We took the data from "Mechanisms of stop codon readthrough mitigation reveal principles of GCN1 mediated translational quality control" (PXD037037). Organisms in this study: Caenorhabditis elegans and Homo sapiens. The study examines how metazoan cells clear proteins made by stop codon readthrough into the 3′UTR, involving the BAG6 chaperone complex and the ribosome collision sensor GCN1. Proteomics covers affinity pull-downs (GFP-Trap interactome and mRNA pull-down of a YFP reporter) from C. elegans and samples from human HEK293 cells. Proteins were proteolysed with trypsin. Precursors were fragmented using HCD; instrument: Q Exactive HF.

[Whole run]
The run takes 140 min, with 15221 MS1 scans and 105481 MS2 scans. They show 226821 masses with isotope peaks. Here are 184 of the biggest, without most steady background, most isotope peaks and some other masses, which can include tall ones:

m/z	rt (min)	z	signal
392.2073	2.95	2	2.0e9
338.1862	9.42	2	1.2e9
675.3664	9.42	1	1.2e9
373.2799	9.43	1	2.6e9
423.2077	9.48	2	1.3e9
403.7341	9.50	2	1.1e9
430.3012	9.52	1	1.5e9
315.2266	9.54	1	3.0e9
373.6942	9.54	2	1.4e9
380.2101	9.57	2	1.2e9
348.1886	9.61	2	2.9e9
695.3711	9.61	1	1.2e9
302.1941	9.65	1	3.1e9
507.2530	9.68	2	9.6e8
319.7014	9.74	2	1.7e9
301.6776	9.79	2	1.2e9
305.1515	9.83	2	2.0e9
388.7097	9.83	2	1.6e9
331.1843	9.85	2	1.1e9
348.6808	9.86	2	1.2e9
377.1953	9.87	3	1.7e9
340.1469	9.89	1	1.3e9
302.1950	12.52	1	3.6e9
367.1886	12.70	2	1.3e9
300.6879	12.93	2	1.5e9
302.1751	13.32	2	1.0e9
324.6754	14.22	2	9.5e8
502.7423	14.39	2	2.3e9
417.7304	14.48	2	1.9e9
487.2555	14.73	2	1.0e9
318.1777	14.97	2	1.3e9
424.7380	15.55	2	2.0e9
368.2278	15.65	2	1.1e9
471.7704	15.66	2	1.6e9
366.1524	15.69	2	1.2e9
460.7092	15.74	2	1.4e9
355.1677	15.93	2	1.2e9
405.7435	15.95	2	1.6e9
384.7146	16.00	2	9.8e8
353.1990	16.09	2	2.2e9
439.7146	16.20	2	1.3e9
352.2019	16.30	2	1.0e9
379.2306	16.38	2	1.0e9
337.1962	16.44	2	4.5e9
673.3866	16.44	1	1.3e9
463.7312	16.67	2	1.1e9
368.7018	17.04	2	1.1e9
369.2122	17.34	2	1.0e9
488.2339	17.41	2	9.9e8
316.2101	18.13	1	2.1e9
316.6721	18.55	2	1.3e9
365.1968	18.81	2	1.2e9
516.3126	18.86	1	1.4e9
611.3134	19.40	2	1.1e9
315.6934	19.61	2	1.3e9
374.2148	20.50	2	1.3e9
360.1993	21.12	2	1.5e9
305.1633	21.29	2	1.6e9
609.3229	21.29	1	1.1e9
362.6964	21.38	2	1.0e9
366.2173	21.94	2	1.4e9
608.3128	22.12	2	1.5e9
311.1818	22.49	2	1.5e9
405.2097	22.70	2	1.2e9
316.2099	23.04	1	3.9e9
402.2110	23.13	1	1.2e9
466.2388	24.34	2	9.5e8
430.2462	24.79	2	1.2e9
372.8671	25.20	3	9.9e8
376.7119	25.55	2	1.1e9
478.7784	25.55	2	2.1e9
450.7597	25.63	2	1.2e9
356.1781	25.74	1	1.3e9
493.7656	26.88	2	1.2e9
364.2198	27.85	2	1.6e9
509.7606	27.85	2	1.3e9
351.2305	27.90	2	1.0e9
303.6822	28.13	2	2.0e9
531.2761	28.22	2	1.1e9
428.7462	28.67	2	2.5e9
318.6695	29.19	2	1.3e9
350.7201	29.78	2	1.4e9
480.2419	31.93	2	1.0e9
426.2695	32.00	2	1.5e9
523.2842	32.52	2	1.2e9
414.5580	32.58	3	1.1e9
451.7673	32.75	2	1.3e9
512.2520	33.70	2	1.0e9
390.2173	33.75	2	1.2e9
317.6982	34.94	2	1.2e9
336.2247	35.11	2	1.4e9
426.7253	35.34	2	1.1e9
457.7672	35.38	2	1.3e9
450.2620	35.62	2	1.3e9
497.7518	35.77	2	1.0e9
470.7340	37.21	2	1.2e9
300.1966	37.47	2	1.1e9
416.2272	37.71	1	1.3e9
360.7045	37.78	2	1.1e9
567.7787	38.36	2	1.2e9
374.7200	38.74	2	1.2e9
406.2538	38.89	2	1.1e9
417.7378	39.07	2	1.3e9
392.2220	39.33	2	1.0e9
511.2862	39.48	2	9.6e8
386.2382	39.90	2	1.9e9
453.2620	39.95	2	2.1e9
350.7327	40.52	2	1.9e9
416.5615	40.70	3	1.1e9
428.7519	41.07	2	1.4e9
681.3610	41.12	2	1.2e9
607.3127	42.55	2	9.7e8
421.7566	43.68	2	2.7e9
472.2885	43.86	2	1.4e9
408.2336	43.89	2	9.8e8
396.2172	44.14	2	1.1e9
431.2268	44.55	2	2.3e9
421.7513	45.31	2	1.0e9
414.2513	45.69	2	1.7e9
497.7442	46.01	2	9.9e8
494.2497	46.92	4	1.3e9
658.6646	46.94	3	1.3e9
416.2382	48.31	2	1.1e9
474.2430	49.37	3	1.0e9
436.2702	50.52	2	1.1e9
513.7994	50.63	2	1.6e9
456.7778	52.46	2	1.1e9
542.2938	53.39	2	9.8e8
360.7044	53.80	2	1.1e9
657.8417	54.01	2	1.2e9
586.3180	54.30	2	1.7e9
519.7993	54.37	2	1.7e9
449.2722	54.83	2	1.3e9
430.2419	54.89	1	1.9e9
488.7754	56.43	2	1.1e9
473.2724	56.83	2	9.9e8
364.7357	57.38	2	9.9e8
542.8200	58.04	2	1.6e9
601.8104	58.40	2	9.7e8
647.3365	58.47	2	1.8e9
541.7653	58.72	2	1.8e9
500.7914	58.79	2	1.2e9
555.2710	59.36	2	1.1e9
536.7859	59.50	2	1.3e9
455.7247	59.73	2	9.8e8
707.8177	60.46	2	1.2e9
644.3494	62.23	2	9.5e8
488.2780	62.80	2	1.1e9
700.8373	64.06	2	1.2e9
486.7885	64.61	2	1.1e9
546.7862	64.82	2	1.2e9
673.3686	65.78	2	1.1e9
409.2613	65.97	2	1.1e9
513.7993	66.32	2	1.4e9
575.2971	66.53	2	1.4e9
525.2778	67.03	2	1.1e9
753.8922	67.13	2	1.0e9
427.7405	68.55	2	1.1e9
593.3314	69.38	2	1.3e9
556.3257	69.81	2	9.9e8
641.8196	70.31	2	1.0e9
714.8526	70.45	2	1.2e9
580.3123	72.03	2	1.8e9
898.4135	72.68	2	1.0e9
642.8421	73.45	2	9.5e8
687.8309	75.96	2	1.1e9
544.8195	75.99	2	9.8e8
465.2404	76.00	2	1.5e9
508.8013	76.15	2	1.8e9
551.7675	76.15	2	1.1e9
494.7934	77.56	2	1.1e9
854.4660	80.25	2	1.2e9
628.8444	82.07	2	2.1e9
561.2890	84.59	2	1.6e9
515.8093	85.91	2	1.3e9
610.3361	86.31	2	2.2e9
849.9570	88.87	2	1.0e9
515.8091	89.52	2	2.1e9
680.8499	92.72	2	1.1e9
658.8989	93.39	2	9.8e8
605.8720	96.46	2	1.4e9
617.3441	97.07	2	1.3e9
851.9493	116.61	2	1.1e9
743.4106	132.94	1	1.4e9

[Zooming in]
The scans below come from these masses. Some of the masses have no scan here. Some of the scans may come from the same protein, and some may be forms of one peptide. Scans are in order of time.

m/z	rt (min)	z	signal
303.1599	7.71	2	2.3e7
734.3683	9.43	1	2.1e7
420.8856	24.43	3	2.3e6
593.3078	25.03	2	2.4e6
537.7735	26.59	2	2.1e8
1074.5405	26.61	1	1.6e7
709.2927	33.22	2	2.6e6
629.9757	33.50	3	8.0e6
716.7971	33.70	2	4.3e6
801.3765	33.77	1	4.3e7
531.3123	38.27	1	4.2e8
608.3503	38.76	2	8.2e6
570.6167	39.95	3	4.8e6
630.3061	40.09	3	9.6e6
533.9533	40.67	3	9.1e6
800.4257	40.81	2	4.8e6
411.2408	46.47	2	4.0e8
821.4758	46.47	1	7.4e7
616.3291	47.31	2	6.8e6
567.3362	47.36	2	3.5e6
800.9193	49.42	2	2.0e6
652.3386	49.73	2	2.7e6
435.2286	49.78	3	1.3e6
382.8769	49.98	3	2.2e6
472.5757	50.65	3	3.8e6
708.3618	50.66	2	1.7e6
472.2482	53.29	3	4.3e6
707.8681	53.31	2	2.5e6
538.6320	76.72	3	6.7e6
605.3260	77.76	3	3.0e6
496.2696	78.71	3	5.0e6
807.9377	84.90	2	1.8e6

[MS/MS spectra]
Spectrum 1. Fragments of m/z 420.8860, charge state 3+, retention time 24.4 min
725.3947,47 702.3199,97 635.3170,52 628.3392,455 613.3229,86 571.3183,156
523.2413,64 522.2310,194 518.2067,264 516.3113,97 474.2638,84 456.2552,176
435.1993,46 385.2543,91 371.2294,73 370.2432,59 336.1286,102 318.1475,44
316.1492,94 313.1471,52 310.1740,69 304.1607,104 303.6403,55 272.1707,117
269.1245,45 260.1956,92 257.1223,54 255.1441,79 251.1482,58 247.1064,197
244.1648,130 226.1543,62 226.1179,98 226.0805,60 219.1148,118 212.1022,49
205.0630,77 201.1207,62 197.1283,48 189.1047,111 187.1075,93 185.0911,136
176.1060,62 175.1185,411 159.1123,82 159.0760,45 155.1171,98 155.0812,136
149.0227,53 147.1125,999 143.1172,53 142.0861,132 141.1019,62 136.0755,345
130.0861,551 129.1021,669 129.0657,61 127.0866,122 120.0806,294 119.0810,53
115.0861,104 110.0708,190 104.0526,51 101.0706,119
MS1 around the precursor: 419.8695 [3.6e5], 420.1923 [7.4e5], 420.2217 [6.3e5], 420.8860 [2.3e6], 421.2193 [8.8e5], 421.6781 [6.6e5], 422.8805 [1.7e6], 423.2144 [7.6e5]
Annotation:
  147.1125 y1 +K
  260.1956 y2 +I
  516.3113 y5 +GAQ
  316.1492 b2 +K[Carboxymethyl]E
  518.2067 b4 +SD
  129.1021 y1-H2O
  130.0861 y1-NH3
  370.2432 y3-H2O
  371.2294 y3-NH3
  613.3229 y6-NH3
  159.1123 a1
  257.1223 int(GAQ)
  101.0706 imm. Q
Candidate peptides:
1. K[Carboxymethyl]ESDLNGAQIK: likely
Source protein: Lamin-B1 (LMNB1, P20700, Homo sapiens), if the peptide is right

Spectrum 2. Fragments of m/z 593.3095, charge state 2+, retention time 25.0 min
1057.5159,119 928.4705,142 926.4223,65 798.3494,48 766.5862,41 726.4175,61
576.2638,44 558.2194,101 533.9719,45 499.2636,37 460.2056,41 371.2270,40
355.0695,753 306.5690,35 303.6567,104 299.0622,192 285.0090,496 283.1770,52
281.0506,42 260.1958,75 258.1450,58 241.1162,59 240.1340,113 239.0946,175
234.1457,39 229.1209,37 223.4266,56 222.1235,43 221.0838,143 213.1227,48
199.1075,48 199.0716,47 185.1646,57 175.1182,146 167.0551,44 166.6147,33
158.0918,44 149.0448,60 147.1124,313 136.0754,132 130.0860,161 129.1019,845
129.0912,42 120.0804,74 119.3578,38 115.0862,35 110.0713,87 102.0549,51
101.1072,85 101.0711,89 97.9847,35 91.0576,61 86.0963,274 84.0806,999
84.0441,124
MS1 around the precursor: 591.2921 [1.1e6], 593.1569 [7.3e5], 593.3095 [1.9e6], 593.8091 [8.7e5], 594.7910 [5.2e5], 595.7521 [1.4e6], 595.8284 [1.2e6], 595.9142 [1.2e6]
Annotation:
  147.1124 y1 +K
  260.1958 y2 +I
  726.4175 y7
  928.4705 y9 +SD
  1057.5159 y10 +E
  258.1450 b2 +KE
  460.2056 b4 +SD
  798.3494 b8
  926.4223 b9 +Q
  129.1019 y1-H2O
  130.0860 y1-NH3
  371.2270 y3-NH3
  240.1340 b2-H2O
  241.1162 b2-NH3
  101.1072 a1
  84.0441 imm. E-H2O
  84.0806 imm. K-NH3
  86.0963 imm. L/I
  101.0711 imm. Q
  102.0549 imm. E
Candidate peptides:
1. KESDLN[Ammonia-loss]GAQIK: possible
2. KESDLNGAQ[Ammonia-loss]IK: unlikely
Source protein: Lamin-B1 (LMNB1, P20700, Homo sapiens), if the peptide is right

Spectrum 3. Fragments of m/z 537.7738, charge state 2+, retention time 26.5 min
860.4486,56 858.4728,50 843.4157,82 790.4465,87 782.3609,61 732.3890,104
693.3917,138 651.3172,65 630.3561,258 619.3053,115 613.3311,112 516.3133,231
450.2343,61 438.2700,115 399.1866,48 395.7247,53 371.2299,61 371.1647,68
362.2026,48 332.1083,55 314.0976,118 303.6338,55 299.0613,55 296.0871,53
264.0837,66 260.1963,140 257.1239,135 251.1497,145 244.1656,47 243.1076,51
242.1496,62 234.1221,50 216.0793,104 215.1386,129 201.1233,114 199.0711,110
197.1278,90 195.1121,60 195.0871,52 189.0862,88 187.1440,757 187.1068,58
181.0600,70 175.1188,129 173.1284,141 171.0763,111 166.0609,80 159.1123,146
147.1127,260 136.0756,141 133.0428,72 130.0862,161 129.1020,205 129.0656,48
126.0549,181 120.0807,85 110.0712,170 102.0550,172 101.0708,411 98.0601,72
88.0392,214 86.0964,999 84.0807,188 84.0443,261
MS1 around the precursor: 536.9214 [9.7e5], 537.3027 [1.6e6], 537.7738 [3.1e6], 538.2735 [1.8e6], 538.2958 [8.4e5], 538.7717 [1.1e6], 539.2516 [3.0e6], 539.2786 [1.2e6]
Annotation:
  147.1127 y1 +K
  260.1963 y2 +I
  516.3133 y5 +GAQ
  630.3561 y6 +N
  858.4728 y8 +DL
  332.1083 b3 +ESD
  129.1020 y1-H2O
  130.0862 y1-NH3
  371.2299 y3-NH3
  613.3311 y6-NH3
  199.0711 b2-H2O
  314.0976 b3-H2O
  102.0550 a1
  189.0862 a2
  243.1076 int(NGA)
  257.1239 int(GAQ)
  371.1647 int(NGAQ)
  84.0443 imm. E-H2O
  84.0807 imm. K-NH3
  86.0964 imm. L/I
  88.0392 imm. D
  101.0708 imm. Q
Candidate peptides:
1. ESDLNGAQIK: confident
Source protein: Lamin-B1 (LMNB1, P20700, Homo sapiens)

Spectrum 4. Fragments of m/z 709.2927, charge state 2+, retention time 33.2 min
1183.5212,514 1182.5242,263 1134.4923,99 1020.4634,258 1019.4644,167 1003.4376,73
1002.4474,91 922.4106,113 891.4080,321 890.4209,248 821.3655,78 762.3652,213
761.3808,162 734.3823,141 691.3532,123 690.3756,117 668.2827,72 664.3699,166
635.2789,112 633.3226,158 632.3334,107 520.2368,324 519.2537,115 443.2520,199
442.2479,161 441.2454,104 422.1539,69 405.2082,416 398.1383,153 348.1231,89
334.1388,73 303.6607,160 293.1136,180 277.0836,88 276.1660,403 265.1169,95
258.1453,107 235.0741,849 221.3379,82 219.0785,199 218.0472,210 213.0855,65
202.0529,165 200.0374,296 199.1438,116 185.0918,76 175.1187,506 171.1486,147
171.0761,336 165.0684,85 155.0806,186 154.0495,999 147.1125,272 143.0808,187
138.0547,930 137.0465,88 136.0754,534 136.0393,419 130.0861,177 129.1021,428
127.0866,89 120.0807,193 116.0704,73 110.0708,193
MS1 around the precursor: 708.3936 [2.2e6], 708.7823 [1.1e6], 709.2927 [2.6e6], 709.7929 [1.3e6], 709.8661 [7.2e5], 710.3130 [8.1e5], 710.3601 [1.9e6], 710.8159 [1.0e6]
Annotation:
  175.1187 y1 +R
  276.1660 y2 +T
  405.2082 y3 +E
  520.2368 y4 +N[Deamidated]
  633.3226 y5 +I
  762.3652 y6 +E
  891.4080 y7 +E
  1020.4634 y8 +E
  1183.5212 y9 +Y
  235.0741 b2 +SM[Oxidation]
  398.1383 b3 +Y
  1002.4474 y8-H2O
  1003.4376 y8-NH3
  171.0761 b2-CH4SO
  334.1388 b3-CH4SO
  422.1539 int(YEE)
  136.0754 imm. Y
Candidate peptides:
1. SM[Oxidation]YEEEIN[Deamidated]ETR: confident
Source protein: Lamin-B1 (LMNB1, P20700, Homo sapiens)

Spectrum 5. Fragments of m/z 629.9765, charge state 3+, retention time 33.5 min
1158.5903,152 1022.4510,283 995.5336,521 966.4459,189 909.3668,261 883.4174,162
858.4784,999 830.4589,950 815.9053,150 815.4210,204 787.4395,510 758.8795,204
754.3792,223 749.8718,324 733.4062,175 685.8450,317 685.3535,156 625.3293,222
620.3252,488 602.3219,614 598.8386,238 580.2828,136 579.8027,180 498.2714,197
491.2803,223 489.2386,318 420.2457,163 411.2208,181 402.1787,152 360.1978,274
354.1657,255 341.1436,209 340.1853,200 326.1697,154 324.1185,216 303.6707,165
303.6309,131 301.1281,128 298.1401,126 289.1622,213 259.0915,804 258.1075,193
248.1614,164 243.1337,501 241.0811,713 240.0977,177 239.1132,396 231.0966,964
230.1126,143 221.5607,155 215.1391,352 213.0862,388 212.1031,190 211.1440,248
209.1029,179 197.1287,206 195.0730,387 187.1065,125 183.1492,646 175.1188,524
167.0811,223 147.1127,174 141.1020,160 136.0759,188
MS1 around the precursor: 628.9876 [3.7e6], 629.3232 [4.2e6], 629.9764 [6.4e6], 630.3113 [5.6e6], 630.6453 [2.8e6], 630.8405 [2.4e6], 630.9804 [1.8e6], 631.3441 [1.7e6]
Annotation:
  175.1188 y1 +R
  360.1978 y3 +NA
  489.2386 y4 +E
  602.3219 y5 +L
  787.4395 y6 +K[Carbamidomethyl]
  858.4784 y7 +A
  995.5336 y8 +H
  498.2714 y8²⁺
  1158.5903 y9 +Y
  579.8027 y9²⁺
  758.8795 y12²⁺ +EQT
  815.4210 y13²⁺ +L
  259.0915 b2 +EE
  685.3535 y11-H2O²⁺
  685.8450 y11-NH3²⁺
  749.8718 y12-H2O²⁺
  241.0811 b2-H2O
  354.1657 b3-H2O
  231.0966 a2
  209.1029 int(HA)
  212.1031 int(QT-H2O)
  215.1391 int(EL-CO)
  230.1126 int(QT)
  240.0977 int(EQ-H2O)
  243.1337 int(EL)
  258.1075 int(EQ)
  301.1281 int(YH)
  402.1787 int(TYH)
  136.0759 imm. Y
Candidate peptides:
1. EELEQTYHAK[Carbamidomethyl]LENAR: probable
Source protein: Lamin-B1 (LMNB1, P20700, Homo sapiens)

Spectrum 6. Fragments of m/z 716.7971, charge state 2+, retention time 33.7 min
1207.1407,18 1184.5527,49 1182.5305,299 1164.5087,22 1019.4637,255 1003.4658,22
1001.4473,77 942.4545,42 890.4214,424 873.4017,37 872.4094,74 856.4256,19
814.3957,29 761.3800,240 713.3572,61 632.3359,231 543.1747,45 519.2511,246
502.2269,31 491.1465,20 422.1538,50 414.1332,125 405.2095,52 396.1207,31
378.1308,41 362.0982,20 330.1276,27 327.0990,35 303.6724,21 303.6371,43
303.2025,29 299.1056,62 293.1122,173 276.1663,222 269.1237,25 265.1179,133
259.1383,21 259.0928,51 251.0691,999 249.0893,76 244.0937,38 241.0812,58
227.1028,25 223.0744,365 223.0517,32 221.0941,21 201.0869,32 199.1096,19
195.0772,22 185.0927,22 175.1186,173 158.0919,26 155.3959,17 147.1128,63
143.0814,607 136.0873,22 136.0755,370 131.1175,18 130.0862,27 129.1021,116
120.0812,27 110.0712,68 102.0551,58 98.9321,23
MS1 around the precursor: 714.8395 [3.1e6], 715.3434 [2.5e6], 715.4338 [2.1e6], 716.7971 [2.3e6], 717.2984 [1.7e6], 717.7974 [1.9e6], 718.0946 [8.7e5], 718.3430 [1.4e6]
Compared with scan 4, this peptide measures about 15.01 Da heavier. The peaks in common include scan 4's y1, y2 and y3.
Annotation:
  175.1186 y1 +R
  276.1663 y2 +T
  405.2095 y3 +E
  519.2511 y4 +N
  632.3359 y5 +I
  761.3800 y6 +E
  890.4214 y7 +E
  1019.4637 y8 +E
  1182.5305 y9 +Y
  251.0691 b2 +SM[Dioxidation]
  414.1332 b3 +Y
  543.1747 b4 +E
  158.0919 y1-NH3
  259.1383 y2-NH3
  502.2269 y4-NH3
  872.4094 y7-H2O
  873.4017 y7-NH3
  1001.4473 y8-H2O
  1164.5087 y9-H2O
  396.1207 b3-H2O
  223.0744 a2
  241.0812 int(EE-H2O)
  244.0937 int(NE)
  259.0928 int(EE)
  265.1179 int(YE-CO)
  293.1122 int(YE)
  299.1056 int(M[Dioxidation]Y-CO)
  327.0990 int(M[Dioxidation]Y)
  422.1538 int(YEE)
  102.0551 imm. E
  136.0755 imm. Y
Candidate peptides:
1. SM[Dioxidation]YEEEINETR: probable
Source protein: Lamin-B1 (LMNB1, P20700, Homo sapiens)

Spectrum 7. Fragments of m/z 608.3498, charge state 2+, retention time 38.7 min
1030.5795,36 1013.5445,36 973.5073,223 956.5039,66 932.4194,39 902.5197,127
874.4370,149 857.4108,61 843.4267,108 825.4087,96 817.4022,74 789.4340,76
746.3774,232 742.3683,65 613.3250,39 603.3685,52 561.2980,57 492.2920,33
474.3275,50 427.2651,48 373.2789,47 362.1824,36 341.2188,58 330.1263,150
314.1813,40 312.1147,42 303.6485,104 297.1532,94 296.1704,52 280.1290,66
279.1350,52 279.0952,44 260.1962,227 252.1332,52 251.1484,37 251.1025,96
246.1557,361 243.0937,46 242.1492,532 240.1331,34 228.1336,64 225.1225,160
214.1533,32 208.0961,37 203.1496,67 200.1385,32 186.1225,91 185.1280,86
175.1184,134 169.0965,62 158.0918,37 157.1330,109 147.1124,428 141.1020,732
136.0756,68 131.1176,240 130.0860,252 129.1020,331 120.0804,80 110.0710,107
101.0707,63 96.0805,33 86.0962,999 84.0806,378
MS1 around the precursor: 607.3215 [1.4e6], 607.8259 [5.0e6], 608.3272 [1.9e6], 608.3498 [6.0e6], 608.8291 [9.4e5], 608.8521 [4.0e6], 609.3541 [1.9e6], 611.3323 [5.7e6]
Annotation:
  147.1124 y1 +K
  260.1962 y2 +L
  373.2789 y3 +L
  474.3275 y4 +T
  603.3685 y5 +E
  789.4340 y7 +AD
  902.5197 y8 +L
  1030.5795 y9 +Q
  314.1813 b2 +K[Carbamidomethyl]Q
  427.2651 b3 +L
  613.3250 b5 +AD
  742.3683 b6 +E
  843.4267 b7 +T
  956.5039 b8 +L
  129.1020 y1-H2O
  130.0860 y1-NH3
  1013.5445 y9-NH3
  296.1704 b2-H2O
  297.1532 b2-NH3
  825.4087 b7-H2O
  84.0806 imm. K-NH3
  86.0962 imm. L/I
  101.0707 imm. Q
Candidate peptides:
1. K[Carbamidomethyl]QLADETLLK: probable
Source protein: Lamin-B1 (LMNB1, P20700, Homo sapiens)

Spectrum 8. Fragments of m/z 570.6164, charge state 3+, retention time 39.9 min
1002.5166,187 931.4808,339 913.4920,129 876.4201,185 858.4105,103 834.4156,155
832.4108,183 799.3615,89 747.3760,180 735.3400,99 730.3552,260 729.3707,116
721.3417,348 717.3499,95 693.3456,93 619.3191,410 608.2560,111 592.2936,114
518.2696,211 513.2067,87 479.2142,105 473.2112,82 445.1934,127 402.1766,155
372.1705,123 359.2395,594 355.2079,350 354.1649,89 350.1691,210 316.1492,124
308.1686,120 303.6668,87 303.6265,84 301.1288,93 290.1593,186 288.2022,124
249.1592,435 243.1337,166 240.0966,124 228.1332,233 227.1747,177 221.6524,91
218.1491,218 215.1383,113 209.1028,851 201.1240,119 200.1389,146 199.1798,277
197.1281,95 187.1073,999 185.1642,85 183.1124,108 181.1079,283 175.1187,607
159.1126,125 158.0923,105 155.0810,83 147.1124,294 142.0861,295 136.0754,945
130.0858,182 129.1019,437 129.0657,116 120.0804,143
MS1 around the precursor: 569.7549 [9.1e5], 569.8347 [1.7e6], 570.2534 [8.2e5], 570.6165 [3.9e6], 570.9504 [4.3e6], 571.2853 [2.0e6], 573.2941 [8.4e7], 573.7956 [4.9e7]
Annotation:
  147.1124 y1 +K
  218.1491 y2 +A
  355.2079 y3 +H
  518.2696 y4 +Y
  619.3191 y5 +T
  747.3760 y6 +Q
  876.4201 y7 +E
  717.3499 y11²⁺
  592.2936 b4
  721.3417 b5 +E
  834.4156 b6 +L
  129.1019 y1-H2O
  130.0858 y1-NH3
  200.1389 y2-H2O
  201.1240 y2-NH3
  729.3707 y6-H2O
  730.3552 y6-NH3
  858.4105 y7-H2O
  249.1592 a2
  693.3456 a5
  402.1766 int(TYH)
  445.1934 int(K[Carboxymethyl]EE)
  473.2112 int(TYHA)
  479.2142 int(YK[Carboxymethyl]E)
  608.2560 int(YK[Carboxymethyl]EE)
  136.0754 imm. Y
Candidate peptides:
1. LYK[Carboxymethyl]EELEQTYHAK: likely
Source protein: Lamin-B1 (LMNB1, P20700, Homo sapiens), if the peptide is right

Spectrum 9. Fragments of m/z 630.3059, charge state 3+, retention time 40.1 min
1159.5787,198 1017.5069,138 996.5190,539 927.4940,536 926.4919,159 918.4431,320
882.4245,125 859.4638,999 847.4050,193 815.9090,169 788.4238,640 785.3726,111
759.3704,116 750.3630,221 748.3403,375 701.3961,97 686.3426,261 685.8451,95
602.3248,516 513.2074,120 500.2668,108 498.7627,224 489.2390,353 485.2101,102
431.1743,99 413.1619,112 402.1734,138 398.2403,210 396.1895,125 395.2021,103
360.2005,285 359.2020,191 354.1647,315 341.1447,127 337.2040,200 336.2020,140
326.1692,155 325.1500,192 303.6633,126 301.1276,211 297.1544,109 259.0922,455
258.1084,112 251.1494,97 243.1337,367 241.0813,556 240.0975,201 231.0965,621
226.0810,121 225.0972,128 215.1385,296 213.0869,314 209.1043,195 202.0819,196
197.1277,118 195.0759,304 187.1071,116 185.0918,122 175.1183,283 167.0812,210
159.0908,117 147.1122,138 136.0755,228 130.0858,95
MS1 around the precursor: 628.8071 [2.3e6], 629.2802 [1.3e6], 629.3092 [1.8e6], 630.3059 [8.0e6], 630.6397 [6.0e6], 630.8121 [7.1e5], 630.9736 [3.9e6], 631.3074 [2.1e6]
Compared with scan 5, this peptide measures about 0.99 Da heavier. Recurring here: that scan's b2, y1, y3, y4 and y5. Shifted by that mass, divided by the ion's charge: that scan's y6 to 788.4238, y7 to 859.4638, y8 to 996.5190, y8²⁺ to 498.7627, y9 to 1159.5787.
Annotation:
  175.1183 y1 +R
  360.2005 y3 +NA
  489.2390 y4 +E
  602.3248 y5 +L
  788.4238 y6 +K[Carboxymethyl]
  859.4638 y7 +A
  996.5190 y8 +H
  498.7627 y8²⁺
  1159.5787 y9 +Y
  759.3704 y12²⁺ +EQT
  815.9090 y13²⁺ +L
  259.0922 b2 +EE
  685.8451 y11-H2O²⁺
  686.3426 y11-NH3²⁺
  750.3630 y12-H2O²⁺
  241.0813 b2-H2O
  354.1647 b3-H2O
  231.0965 a2
  209.1043 int(HA)
  215.1385 int(EL-CO)
  240.0975 int(EQ-H2O)
  243.1337 int(EL)
  258.1084 int(EQ)
  301.1276 int(YH)
  395.2021 int(HAK[Carboxymethyl])
  402.1734 int(TYH)
  500.2668 int(AK[Carboxymethyl]LE)
  136.0755 imm. Y
Candidate peptides:
1. EELEQTYHAK[Carboxymethyl]LENAR: likely
Source protein: Lamin-B1 (LMNB1, P20700, Homo sapiens), if the peptide is right

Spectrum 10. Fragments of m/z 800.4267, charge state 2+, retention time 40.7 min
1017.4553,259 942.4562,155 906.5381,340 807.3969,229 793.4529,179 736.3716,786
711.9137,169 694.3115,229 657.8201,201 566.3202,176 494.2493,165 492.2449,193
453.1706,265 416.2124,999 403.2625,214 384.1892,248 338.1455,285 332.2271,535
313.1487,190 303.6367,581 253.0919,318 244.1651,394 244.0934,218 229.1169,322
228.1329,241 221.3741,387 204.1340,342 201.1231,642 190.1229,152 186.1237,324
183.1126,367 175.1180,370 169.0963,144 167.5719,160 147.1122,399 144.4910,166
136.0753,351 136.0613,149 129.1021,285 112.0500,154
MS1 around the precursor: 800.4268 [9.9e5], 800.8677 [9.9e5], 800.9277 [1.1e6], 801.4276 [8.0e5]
Annotation:
  147.1122 y1 +K
  332.2271 y2 +K[Carbamidomethyl]
  403.2625 y3 +A
  566.3202 y4 +Y
  793.4529 y6 +LN
  906.5381 y7 +L
  338.1455 b3 +AEH
  453.1706 b4 +D
  694.3115 b6 +QL
  807.3969 b7 +L
  129.1021 y1-H2O
  136.0753 imm. Y
Candidate peptides:
1. AEHDQLLLNYAK[Carbamidomethyl]K: likely
2. AEHDQLLLNYAKK[Carbamidomethyl]: unlikely
Source protein: Lamin-B1 (LMNB1, P20700, Homo sapiens), if the peptide is right

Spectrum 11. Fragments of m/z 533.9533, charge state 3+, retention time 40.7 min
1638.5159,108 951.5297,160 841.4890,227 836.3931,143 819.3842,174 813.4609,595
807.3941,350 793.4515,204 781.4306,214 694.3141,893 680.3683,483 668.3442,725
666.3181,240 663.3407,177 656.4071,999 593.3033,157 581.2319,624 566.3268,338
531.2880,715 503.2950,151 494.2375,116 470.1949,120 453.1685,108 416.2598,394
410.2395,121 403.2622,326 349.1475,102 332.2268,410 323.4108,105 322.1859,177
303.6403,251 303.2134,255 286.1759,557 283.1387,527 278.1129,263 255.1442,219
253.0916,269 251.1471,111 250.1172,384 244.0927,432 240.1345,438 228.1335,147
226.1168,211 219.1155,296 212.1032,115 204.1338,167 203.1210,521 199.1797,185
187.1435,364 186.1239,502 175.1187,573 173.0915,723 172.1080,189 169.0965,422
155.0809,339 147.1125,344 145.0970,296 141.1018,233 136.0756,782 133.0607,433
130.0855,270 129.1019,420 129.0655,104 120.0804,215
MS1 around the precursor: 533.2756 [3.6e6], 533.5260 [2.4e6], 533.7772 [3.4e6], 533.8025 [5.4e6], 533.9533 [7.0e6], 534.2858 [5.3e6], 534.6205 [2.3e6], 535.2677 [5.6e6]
Annotation:
  147.1125 y1 +K
  332.2268 y2 +K[Carbamidomethyl]
  403.2622 y3 +A
  566.3268 y4 +Y
  680.3683 y5 +N
  793.4515 y6 +L
  453.1685 b4
  581.2319 b5 +Q
  694.3141 b6 +L
  807.3941 b7 +L
  129.1019 y1-H2O
  130.0855 y1-NH3
  663.3407 y5-NH3
  173.0915 a2
  666.3181 a6
  349.1475 int(NYA)
  136.0756 imm. Y
Candidate peptides:
1. AEHDQLLLNYAK[Carbamidomethyl]K: likely
Source protein: Lamin-B1 (LMNB1, P20700, Homo sapiens), if the peptide is right

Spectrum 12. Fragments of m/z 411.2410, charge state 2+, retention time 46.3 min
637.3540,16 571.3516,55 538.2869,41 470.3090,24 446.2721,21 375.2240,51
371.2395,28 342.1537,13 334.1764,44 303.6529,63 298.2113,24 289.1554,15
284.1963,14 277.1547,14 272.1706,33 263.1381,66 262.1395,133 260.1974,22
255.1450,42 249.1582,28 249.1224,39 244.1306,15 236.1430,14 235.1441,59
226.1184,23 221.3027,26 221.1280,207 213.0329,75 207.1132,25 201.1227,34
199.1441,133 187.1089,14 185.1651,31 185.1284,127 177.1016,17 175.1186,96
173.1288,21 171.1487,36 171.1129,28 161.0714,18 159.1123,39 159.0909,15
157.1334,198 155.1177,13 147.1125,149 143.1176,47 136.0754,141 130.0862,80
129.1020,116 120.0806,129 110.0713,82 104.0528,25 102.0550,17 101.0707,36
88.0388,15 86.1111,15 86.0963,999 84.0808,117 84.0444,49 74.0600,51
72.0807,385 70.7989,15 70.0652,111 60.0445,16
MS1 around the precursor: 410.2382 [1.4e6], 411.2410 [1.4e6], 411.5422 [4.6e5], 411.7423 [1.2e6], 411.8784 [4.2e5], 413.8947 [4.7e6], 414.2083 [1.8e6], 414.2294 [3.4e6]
Annotation:
  147.1125 y1 +K
  262.1395 y2 +D
  375.2240 y3 +I
  538.2869 y4 +Y
  637.3540 y5 +V
  185.1284 b2 +LA
  284.1963 b3 +V
  129.1020 y1-H2O
  130.0862 y1-NH3
  244.1306 y2-H2O
  157.1334 a2
  143.1176 int(AV-CO)
  171.1129 int(AV)
  235.1441 int(VY-CO)
  249.1582 int(YI-CO)
  263.1381 int(VY)
  277.1547 int(YI)
  334.1764 int(AVY)
  72.0807 imm. V
  84.0808 imm. K-NH3
  86.0963 imm. L/I
  88.0388 imm. D
  136.0754 imm. Y
Candidate peptides:
1. LAVYIDK: confident
Source protein: Lamin-B1 (LMNB1, P20700, Homo sapiens)

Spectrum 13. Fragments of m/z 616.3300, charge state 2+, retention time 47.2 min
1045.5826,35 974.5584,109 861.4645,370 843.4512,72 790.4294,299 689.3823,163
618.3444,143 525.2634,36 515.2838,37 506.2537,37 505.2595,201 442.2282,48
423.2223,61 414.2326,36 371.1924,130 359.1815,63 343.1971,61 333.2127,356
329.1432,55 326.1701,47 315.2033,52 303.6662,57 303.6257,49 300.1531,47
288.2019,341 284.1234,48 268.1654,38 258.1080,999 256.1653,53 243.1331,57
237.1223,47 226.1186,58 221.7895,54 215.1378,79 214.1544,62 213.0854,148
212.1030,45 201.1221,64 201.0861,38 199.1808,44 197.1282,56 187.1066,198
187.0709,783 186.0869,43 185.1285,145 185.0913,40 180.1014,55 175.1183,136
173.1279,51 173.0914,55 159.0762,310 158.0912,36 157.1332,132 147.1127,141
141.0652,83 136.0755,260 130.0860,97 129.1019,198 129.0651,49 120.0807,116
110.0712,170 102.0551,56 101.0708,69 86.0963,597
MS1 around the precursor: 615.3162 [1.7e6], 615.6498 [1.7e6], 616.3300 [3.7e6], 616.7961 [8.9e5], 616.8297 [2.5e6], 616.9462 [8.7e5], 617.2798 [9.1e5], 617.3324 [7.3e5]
Annotation:
  147.1127 y1 +K
  333.2127 y2 +K[Carboxymethyl]
  505.2595 y4 +GD
  618.3444 y5 +L
  689.3823 y6 +A
  790.4294 y7 +T
  861.4645 y8 +A
  974.5584 y9 +L
  1045.5826 y10 +A
  187.0709 b2 +DA
  258.1080 b3 +A
  371.1924 b4 +L
  442.2282 b5 +A
  129.1019 y1-H2O
  130.0860 y1-NH3
  315.2033 y2-H2O
  843.4512 y8-H2O
  525.2634 b6-H2O
  159.0762 a2
  343.1971 a4
  414.2326 a5
  157.1332 int(AL-CO)
  173.0914 int(AT)
  185.1285 int(AL)
  256.1653 int(AAL)
  86.0963 imm. L/I
Candidate peptides:
1. DAALATALGDK[Carboxymethyl]K: likely
Source protein: Lamin-B1 (LMNB1, P20700, Homo sapiens), if the peptide is right

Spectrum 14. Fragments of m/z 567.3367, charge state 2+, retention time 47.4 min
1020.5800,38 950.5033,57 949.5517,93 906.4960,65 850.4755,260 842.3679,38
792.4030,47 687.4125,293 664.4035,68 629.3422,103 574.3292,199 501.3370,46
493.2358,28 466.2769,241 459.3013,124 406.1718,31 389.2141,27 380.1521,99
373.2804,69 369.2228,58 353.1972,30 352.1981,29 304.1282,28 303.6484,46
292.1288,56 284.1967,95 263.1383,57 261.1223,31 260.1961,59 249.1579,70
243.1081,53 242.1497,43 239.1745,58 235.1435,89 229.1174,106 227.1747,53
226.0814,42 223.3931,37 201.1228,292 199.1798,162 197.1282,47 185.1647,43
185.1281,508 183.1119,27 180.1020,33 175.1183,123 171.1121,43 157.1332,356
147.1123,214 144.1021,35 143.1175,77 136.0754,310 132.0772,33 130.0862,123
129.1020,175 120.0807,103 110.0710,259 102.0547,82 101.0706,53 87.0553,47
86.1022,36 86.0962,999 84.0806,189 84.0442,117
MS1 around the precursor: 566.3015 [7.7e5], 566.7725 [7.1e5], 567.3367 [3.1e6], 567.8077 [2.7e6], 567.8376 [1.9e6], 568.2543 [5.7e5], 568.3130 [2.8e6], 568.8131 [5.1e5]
Compared with scan 12, the neutral mass is about 312.19 Da heavier. The peaks in common include that scan's b2 and b3. Shifted by that mass: that scan's y1 to 459.3013 (y3 here), y2 to 574.3292 (y4 here), y3 to 687.4125 (y5 here), y4 to 850.4755 (y6 here), y5 to 949.5517 (y7 here).
Annotation:
  175.1183 y1 +R
  459.3013 y3 +K[Carbamidomethyl]V
  574.3292 y4 +D
  687.4125 y5 +I
  850.4755 y6 +Y
  949.5517 y7 +V
  1020.5800 y8 +A
  185.1281 b2 +LA
  284.1967 b3 +V
  157.1332 a2
  143.1175 int(AV-CO)
  171.1121 int(AV)
  201.1228 int(ID-CO)
  229.1174 int(ID)
  235.1435 int(VY-CO)
  263.1383 int(VY)
  86.0962 imm. L/I
  136.0754 imm. Y
Candidate peptides:
1. LAVYIDK[Carbamidomethyl]VR: likely
Source protein: Lamin-B1 (LMNB1, P20700, Homo sapiens), if the peptide is right

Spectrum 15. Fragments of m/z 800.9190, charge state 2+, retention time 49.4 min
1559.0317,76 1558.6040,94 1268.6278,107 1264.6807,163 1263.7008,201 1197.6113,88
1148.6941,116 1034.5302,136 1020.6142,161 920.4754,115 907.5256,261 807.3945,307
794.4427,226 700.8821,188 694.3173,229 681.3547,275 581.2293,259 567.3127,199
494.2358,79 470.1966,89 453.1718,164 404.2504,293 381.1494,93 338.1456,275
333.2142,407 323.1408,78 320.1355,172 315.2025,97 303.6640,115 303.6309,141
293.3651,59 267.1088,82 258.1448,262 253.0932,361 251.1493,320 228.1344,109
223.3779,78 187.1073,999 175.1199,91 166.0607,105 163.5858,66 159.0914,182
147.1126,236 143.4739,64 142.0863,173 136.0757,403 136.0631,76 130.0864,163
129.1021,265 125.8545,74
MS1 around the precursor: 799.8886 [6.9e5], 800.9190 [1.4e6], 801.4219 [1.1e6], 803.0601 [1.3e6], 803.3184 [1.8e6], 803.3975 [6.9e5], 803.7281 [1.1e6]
Annotation:
  147.1126 y1 +K
  333.2142 y2 +K[Carboxymethyl]
  404.2504 y3 +A
  567.3127 y4 +Y
  681.3547 y5 +N
  794.4427 y6 +L
  907.5256 y7 +L
  1020.6142 y8 +L
  1263.7008 y10 +DQ
  700.8821 y11²⁺ +H
  338.1456 b3 +AEH
  453.1718 b4 +D
  581.2293 b5 +Q
  694.3173 b6 +L
  807.3945 b7 +L
  920.4754 b8 +L
  1034.5302 b9 +N
  1268.6278 b11 +YA
  129.1021 y1-H2O
  130.0864 y1-NH3
  315.2025 y2-H2O
  320.1355 b3-H2O
  228.1344 int(LN)
  253.0932 int(HD)
  258.1448 int(AK[Carboxymethyl])
  267.1088 int(EH)
  381.1494 int(HDQ)
  494.2358 int(HDQL)
  136.0757 imm. Y
Candidate peptides:
1. AEHDQLLLNYAK[Carboxymethyl]K: likely
Source protein: Lamin-B1 (LMNB1, P20700, Homo sapiens), if the peptide is right

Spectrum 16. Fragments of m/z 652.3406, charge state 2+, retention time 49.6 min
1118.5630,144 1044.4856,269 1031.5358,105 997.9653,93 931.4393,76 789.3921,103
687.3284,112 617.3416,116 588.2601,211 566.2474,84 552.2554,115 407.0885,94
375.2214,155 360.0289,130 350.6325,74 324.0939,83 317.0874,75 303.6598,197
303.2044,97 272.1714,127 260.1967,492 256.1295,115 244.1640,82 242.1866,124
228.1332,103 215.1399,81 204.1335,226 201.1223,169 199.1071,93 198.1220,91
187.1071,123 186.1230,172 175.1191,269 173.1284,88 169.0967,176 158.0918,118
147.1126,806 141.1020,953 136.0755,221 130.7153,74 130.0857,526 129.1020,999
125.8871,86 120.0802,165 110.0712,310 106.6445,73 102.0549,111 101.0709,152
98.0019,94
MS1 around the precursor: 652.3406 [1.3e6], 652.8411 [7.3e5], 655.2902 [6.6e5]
Annotation:
  147.1126 y1 +K
  260.1967 y2 +L
  375.2214 y3 +D
  617.3416 y5 +LE
  789.3921 y7 +GD
  1031.5358 y9 +LE
  1118.5630 y10 +S
  687.3284 b6
  1044.4856 b9 +LED
  129.1020 y1-H2O
  130.0857 y1-NH3
  242.1866 y2-H2O
  256.1295 b2-NH3
  102.0549 imm. E
Candidate peptides:
1. K[Carbamidomethyl]SLEGDLEDLK: probable
Source protein: Lamin-B1 (LMNB1, P20700, Homo sapiens)

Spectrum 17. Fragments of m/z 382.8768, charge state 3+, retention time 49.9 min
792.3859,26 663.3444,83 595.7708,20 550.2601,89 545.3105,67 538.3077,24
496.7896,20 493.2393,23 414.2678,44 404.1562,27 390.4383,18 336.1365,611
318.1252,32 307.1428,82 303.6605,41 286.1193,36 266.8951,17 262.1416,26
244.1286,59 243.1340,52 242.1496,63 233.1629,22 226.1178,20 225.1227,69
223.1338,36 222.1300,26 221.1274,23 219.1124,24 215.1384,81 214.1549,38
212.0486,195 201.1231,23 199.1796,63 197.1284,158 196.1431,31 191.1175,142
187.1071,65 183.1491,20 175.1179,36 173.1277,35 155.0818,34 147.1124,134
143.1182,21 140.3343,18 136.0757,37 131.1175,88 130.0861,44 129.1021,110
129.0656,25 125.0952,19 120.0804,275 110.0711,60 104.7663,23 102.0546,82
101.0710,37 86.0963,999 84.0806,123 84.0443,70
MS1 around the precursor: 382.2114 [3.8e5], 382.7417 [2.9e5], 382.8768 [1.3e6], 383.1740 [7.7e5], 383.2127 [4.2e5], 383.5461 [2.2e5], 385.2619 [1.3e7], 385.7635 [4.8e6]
Annotation:
  147.1124 y1 +K
  307.1428 y2 +C[Carbamidomethyl]
  493.2393 y3 +K[Carboxymethyl]
  550.2601 y4 +G
  663.3444 y5 +L
  792.3859 y6 +E
  242.1496 b2 +LQ
  129.1021 y1-H2O
  130.0861 y1-NH3
  225.1227 b2-NH3
  214.1549 a2
  404.1562 int(GK[Carboxymethyl]C[Carbamidomethyl])
  84.0443 imm. E-H2O
  84.0806 imm. K-NH3
  86.0963 imm. L/I
  101.0710 imm. Q
  102.0546 imm. E
Candidate peptides:
1. LQIELGK[Carboxymethyl]C[Carbamidomethyl]K: likely
Source protein: Lamin-B1 (LMNB1, P20700, Homo sapiens), if the peptide is right

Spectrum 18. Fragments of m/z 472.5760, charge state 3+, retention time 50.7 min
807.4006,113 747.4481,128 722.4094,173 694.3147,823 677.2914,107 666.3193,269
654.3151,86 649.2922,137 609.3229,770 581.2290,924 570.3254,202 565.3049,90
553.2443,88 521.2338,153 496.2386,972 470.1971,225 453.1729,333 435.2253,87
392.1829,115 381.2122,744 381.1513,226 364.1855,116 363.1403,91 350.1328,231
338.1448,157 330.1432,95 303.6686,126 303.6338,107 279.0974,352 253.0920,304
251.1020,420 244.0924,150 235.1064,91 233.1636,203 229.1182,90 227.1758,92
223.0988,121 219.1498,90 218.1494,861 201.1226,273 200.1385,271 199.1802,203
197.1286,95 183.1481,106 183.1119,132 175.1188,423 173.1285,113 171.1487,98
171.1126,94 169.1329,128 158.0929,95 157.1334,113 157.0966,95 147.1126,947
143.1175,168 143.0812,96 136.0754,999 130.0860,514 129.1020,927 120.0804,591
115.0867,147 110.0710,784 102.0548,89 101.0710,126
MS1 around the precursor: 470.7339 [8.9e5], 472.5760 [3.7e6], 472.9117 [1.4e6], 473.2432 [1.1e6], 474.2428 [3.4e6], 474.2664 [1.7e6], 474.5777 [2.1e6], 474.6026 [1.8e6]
Annotation:
  147.1126 y1 +K
  218.1494 y2 +A
  381.2122 y3 +Y
  496.2386 y4 +N[Deamidated]
  609.3229 y5 +L
  722.4094 y6 +L
  338.1448 b3 +AEH
  453.1729 b4 +D
  581.2290 b5 +Q
  694.3147 b6 +L
  807.4006 b7 +L
  129.1020 y1-H2O
  130.0860 y1-NH3
  200.1385 y2-H2O
  201.1226 y2-NH3
  364.1855 y3-NH3
  677.2914 b6-NH3
  666.3193 a6
  199.1802 int(LL-CO)
  227.1758 int(LL)
  229.1182 int(LN[Deamidated])
  235.1064 int(YA)
  244.0924 int(DQ)
  251.1020 int(N[Deamidated]Y-CO)
  253.0920 int(HD)
  279.0974 int(N[Deamidated]Y)
  350.1328 int(N[Deamidated]YA)
  381.1513 int(HDQ)
  392.1829 int(LN[Deamidated]Y)
  101.0710 imm. Q
  102.0548 imm. E
  110.0710 imm. H
  136.0754 imm. Y
Candidate peptides:
1. AEHDQLLLN[Deamidated]YAK: confident
Source protein: Lamin-B1 (LMNB1, P20700, Homo sapiens)

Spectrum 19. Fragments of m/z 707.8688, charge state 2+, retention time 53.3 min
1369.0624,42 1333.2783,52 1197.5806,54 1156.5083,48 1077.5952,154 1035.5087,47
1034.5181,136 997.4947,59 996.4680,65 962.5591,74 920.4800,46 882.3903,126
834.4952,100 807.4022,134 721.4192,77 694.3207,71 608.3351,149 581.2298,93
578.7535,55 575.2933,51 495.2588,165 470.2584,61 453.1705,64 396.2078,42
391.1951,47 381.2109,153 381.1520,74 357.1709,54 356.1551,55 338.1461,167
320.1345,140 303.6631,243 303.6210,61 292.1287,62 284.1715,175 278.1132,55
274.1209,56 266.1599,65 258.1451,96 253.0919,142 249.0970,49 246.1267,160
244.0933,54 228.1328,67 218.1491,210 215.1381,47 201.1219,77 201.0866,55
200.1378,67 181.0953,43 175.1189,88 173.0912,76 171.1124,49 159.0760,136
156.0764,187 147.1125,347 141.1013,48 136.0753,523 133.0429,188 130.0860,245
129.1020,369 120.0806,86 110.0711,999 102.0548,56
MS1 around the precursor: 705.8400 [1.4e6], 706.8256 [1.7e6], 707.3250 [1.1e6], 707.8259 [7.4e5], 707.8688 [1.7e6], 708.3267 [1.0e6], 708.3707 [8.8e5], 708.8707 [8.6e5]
Compared with scan 18, the neutral mass is about 0.98 Da lighter. Recurring here: scan 18's b3, b4, b5, b6, b7, y1, y2 and y3. Shifted by that mass: that scan's y4 to 495.2588, y5 to 608.3351, y6 to 721.4192.
Annotation:
  147.1125 y1 +K
  218.1491 y2 +A
  381.2109 y3 +Y
  495.2588 y4 +N
  608.3351 y5 +L
  721.4192 y6 +L
  834.4952 y7 +L
  962.5591 y8 +Q
  1077.5952 y9 +D
  201.0866 b2 +AE
  338.1461 b3 +H
  453.1705 b4 +D
  581.2298 b5 +Q
  694.3207 b6 +L
  807.4022 b7 +L
  920.4800 b8 +L
  1034.5181 b9 +N
  1197.5806 b10 +Y
  129.1020 y1-H2O
  130.0860 y1-NH3
  200.1378 y2-H2O
  201.1219 y2-NH3
  320.1345 b3-H2O
  173.0912 a2
  228.1328 int(LN)
  244.0933 int(DQ)
  253.0919 int(HD)
  278.1132 int(NY)
  381.1520 int(HDQ)
  391.1951 int(LNY)
  470.2584 int(DQLL)
  102.0548 imm. E
  110.0711 imm. H
  136.0753 imm. Y
Candidate peptides:
1. AEHDQLLLNYAK: confident
Source protein: Lamin-B1 (LMNB1, P20700, Homo sapiens)

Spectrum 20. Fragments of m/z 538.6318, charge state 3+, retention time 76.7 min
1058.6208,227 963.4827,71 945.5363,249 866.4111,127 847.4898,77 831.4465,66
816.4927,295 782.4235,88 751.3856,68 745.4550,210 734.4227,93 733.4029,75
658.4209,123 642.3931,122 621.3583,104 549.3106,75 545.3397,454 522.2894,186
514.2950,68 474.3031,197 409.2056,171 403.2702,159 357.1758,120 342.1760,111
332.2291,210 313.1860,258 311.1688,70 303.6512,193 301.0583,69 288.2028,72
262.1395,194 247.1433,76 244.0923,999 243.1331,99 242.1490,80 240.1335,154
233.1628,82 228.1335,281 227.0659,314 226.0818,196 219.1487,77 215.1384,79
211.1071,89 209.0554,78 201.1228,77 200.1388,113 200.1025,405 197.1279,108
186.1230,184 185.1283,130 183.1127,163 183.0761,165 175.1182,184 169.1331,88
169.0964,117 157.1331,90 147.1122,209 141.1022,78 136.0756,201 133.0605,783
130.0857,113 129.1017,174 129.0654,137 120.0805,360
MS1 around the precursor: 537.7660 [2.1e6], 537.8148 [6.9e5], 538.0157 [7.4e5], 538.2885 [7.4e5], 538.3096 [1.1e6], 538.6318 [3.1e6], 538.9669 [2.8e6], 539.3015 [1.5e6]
Annotation:
  147.1122 y1 +K
  332.2291 y2 +K[Carbamidomethyl]
  403.2702 y3 +A
  474.3031 y4 +A
  545.3397 y5 +A
  658.4209 y6 +L
  745.4550 y7 +S
  816.4927 y8 +A
  945.5363 y9 +E
  1058.6208 y10 +L
  244.0923 b2 +DQ
  357.1758 b3 +I
  129.1017 y1-H2O
  130.0857 y1-NH3
  226.0818 b2-H2O
  227.0659 b2-NH3
  313.1860 int(QIA)
Candidate peptides:
1. DQIAQLEASLAAAK[Carbamidomethyl]K: probable
Source protein: Lamin-B1 (LMNB1, P20700, Homo sapiens)

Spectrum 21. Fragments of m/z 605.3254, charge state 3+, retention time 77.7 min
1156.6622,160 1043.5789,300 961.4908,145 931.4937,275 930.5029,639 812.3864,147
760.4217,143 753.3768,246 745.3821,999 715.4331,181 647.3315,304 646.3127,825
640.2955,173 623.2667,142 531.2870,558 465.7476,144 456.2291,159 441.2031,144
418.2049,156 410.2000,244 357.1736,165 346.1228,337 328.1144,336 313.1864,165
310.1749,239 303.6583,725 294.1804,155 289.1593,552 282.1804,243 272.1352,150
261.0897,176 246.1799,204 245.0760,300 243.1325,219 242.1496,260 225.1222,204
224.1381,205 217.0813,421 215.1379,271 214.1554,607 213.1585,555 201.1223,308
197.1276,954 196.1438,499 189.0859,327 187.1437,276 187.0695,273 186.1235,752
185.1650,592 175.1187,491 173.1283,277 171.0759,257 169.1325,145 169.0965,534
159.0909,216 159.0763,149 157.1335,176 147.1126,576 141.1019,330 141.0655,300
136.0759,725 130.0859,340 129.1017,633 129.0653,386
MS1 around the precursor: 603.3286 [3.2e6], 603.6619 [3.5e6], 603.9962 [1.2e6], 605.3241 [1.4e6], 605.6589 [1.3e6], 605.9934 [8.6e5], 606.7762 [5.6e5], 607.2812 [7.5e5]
Annotation:
  175.1187 y1 +R
  289.1593 y2 +N
  418.2049 y3 +E
  531.2870 y4 +L
  646.3127 y5 +D
  745.3821 y6 +V
  930.5029 y7 +K[Carbamidomethyl]
  465.7476 y7²⁺
  1043.5789 y8 +L
  1156.6622 y9 +L
  242.1496 b2 +QL
  313.1864 b3 +A
  272.1352 y2-NH3
  224.1381 b2-H2O
  225.1222 b2-NH3
  410.2000 b4-H2O
  640.2955 b6-H2O
  753.3768 b7-H2O
  214.1554 a2
  328.1144 int(DET-H2O)
  346.1228 int(DET)
  357.1736 int(LEN)
Candidate peptides:
1. QLADETLLK[Carbamidomethyl]VDLENR: probable
Source protein: Lamin-B1 (LMNB1, P20700, Homo sapiens)

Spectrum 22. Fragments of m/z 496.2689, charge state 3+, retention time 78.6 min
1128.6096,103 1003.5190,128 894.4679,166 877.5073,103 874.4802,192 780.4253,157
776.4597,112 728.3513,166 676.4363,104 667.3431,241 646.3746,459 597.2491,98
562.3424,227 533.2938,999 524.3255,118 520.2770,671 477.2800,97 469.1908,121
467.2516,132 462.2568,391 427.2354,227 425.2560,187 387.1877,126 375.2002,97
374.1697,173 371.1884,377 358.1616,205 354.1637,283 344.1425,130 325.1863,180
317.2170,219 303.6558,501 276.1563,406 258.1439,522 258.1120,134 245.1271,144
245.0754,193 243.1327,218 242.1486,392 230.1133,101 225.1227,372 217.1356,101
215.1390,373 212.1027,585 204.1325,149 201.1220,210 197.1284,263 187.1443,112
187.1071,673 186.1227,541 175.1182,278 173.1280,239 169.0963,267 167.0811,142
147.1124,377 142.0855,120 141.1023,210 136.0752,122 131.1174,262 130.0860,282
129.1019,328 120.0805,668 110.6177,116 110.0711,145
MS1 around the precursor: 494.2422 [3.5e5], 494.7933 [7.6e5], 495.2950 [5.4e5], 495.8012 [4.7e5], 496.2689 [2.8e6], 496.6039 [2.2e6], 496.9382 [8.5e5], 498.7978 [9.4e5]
Annotation:
  147.1124 y1 +K
  276.1563 y2 +E
  462.2568 y3 +K[Carboxymethyl]
  533.2938 y4 +A
  646.3746 y5 +L
  874.4802 y7 +DL
  1003.5190 y8 +E
  242.1486 b2 +IQ
  371.1884 b3 +E
  728.3513 b6 +LED
  129.1019 y1-H2O
  130.0860 y1-NH3
  258.1439 y2-H2O
  225.1227 b2-NH3
  354.1637 b3-NH3
  467.2516 b4-NH3
  358.1616 int(LED)
  387.1877 int(AK[Carboxymethyl]E)
Candidate peptides:
1. IQELEDLLAK[Carboxymethyl]EK: likely
Source protein: Lamin-B1 (LMNB1, P20700, Homo sapiens), if the peptide is right

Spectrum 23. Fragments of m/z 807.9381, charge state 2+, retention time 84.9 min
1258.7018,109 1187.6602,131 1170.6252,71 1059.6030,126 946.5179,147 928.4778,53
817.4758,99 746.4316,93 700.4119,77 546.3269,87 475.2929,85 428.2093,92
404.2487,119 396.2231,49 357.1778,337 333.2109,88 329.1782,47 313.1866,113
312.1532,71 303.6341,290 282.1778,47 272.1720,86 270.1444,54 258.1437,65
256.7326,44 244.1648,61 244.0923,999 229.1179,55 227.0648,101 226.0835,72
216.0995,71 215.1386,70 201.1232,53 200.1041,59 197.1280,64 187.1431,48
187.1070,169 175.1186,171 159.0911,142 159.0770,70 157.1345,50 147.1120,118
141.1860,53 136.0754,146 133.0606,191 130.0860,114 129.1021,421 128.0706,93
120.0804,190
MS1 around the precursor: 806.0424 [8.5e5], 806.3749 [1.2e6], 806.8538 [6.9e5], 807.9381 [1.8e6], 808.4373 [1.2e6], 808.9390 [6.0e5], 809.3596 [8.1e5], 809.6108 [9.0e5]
Compared with scan 20, the neutral mass is about 0.99 Da heavier. Recurring here: that scan's b2, b3 and y1. Moved by the same mass: that scan's y2 to 333.2109, y3 to 404.2487, y4 to 475.2929, y5 to 546.3269, y7 to 746.4316.
Annotation:
  147.1120 y1 +K
  333.2109 y2 +K[Carboxymethyl]
  404.2487 y3 +A
  475.2929 y4 +A
  546.3269 y5 +A
  746.4316 y7 +SL
  817.4758 y8 +A
  946.5179 y9 +E
  1059.6030 y10 +L
  1187.6602 y11 +Q
  1258.7018 y12 +A
  244.0923 b2 +DQ
  357.1778 b3 +I
  428.2093 b4 +A
  129.1021 y1-H2O
  130.0860 y1-NH3
  1170.6252 y11-NH3
  226.0835 b2-H2O
  227.0648 b2-NH3
  216.0995 a2
  329.1782 a3
  159.0770 int(AS)
  200.1041 int(AQ)
  201.1232 int(SL)
  258.1437 int(AK[Carboxymethyl])
  313.1866 int(QIA)
Candidate peptides:
1. DQIAQLEASLAAAK[Carboxymethyl]K: likely
Source protein: Lamin-B1 (LMNB1, P20700, Homo sapiens), if the peptide is right

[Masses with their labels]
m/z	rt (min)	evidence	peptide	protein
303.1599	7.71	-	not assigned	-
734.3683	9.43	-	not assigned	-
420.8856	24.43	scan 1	K[Carboxymethyl]ESDLNGAQIK (uncertain)	LMNB1, if the peptide is right
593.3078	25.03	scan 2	KESDLN[Ammonia-loss]GAQIK (uncertain)	LMNB1, if the peptide is right
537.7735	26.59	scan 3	ESDLNGAQIK	LMNB1
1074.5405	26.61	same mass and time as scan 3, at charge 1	ESDLNGAQIK	LMNB1
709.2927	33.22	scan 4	SM[Oxidation]YEEEIN[Deamidated]ETR	LMNB1
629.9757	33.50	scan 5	EELEQTYHAK[Carbamidomethyl]LENAR	LMNB1
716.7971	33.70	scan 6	SM[Dioxidation]YEEEINETR	LMNB1
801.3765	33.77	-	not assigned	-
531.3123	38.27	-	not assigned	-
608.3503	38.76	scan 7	K[Carbamidomethyl]QLADETLLK	LMNB1
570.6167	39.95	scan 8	LYK[Carboxymethyl]EELEQTYHAK (uncertain)	LMNB1, if the peptide is right
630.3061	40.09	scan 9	EELEQTYHAK[Carboxymethyl]LENAR (uncertain)	LMNB1, if the peptide is right
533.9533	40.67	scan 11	AEHDQLLLNYAK[Carbamidomethyl]K (uncertain)	LMNB1, if the peptide is right
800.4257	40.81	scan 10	AEHDQLLLNYAK[Carbamidomethyl]K (uncertain)	LMNB1, if the peptide is right
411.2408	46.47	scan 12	LAVYIDK	LMNB1
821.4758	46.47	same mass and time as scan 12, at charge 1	LAVYIDK	LMNB1
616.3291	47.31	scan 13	DAALATALGDK[Carboxymethyl]K (uncertain)	LMNB1, if the peptide is right
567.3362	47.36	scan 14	LAVYIDK[Carbamidomethyl]VR (uncertain)	LMNB1, if the peptide is right
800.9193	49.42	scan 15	AEHDQLLLNYAK[Carboxymethyl]K (uncertain)	LMNB1, if the peptide is right
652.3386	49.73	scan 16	K[Carbamidomethyl]SLEGDLEDLK	LMNB1
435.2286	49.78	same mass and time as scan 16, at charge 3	K[Carbamidomethyl]SLEGDLEDLK	LMNB1
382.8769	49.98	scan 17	LQIELGK[Carboxymethyl]C[Carbamidomethyl]K (uncertain)	LMNB1, if the peptide is right
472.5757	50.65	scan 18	AEHDQLLLN[Deamidated]YAK	LMNB1
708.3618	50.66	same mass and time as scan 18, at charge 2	AEHDQLLLN[Deamidated]YAK	LMNB1
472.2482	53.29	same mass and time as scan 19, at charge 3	AEHDQLLLNYAK	LMNB1
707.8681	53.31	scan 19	AEHDQLLLNYAK	LMNB1
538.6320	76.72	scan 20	DQIAQLEASLAAAK[Carbamidomethyl]K	LMNB1
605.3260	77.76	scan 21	QLADETLLK[Carbamidomethyl]VDLENR	LMNB1
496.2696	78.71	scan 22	IQELEDLLAK[Carboxymethyl]EK (uncertain)	LMNB1, if the peptide is right
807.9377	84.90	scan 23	DQIAQLEASLAAAK[Carboxymethyl]K (uncertain)	LMNB1, if the peptide is right

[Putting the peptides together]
- Scans 3, 4, 5, 6, 7, 12, 16, 18, 19, 20 and 21: 9 peptides of Lamin-B1 (LMNB1, P20700, Homo sapiens). These scans cover residues 43-49, 112-123, 125-134, 157-197, 210-220 and 262-276 of its 586 residues. Scans 1, 2, 8, 9, 10, 11, 13, 14, 15, 17, 22 and 23 may belong here too.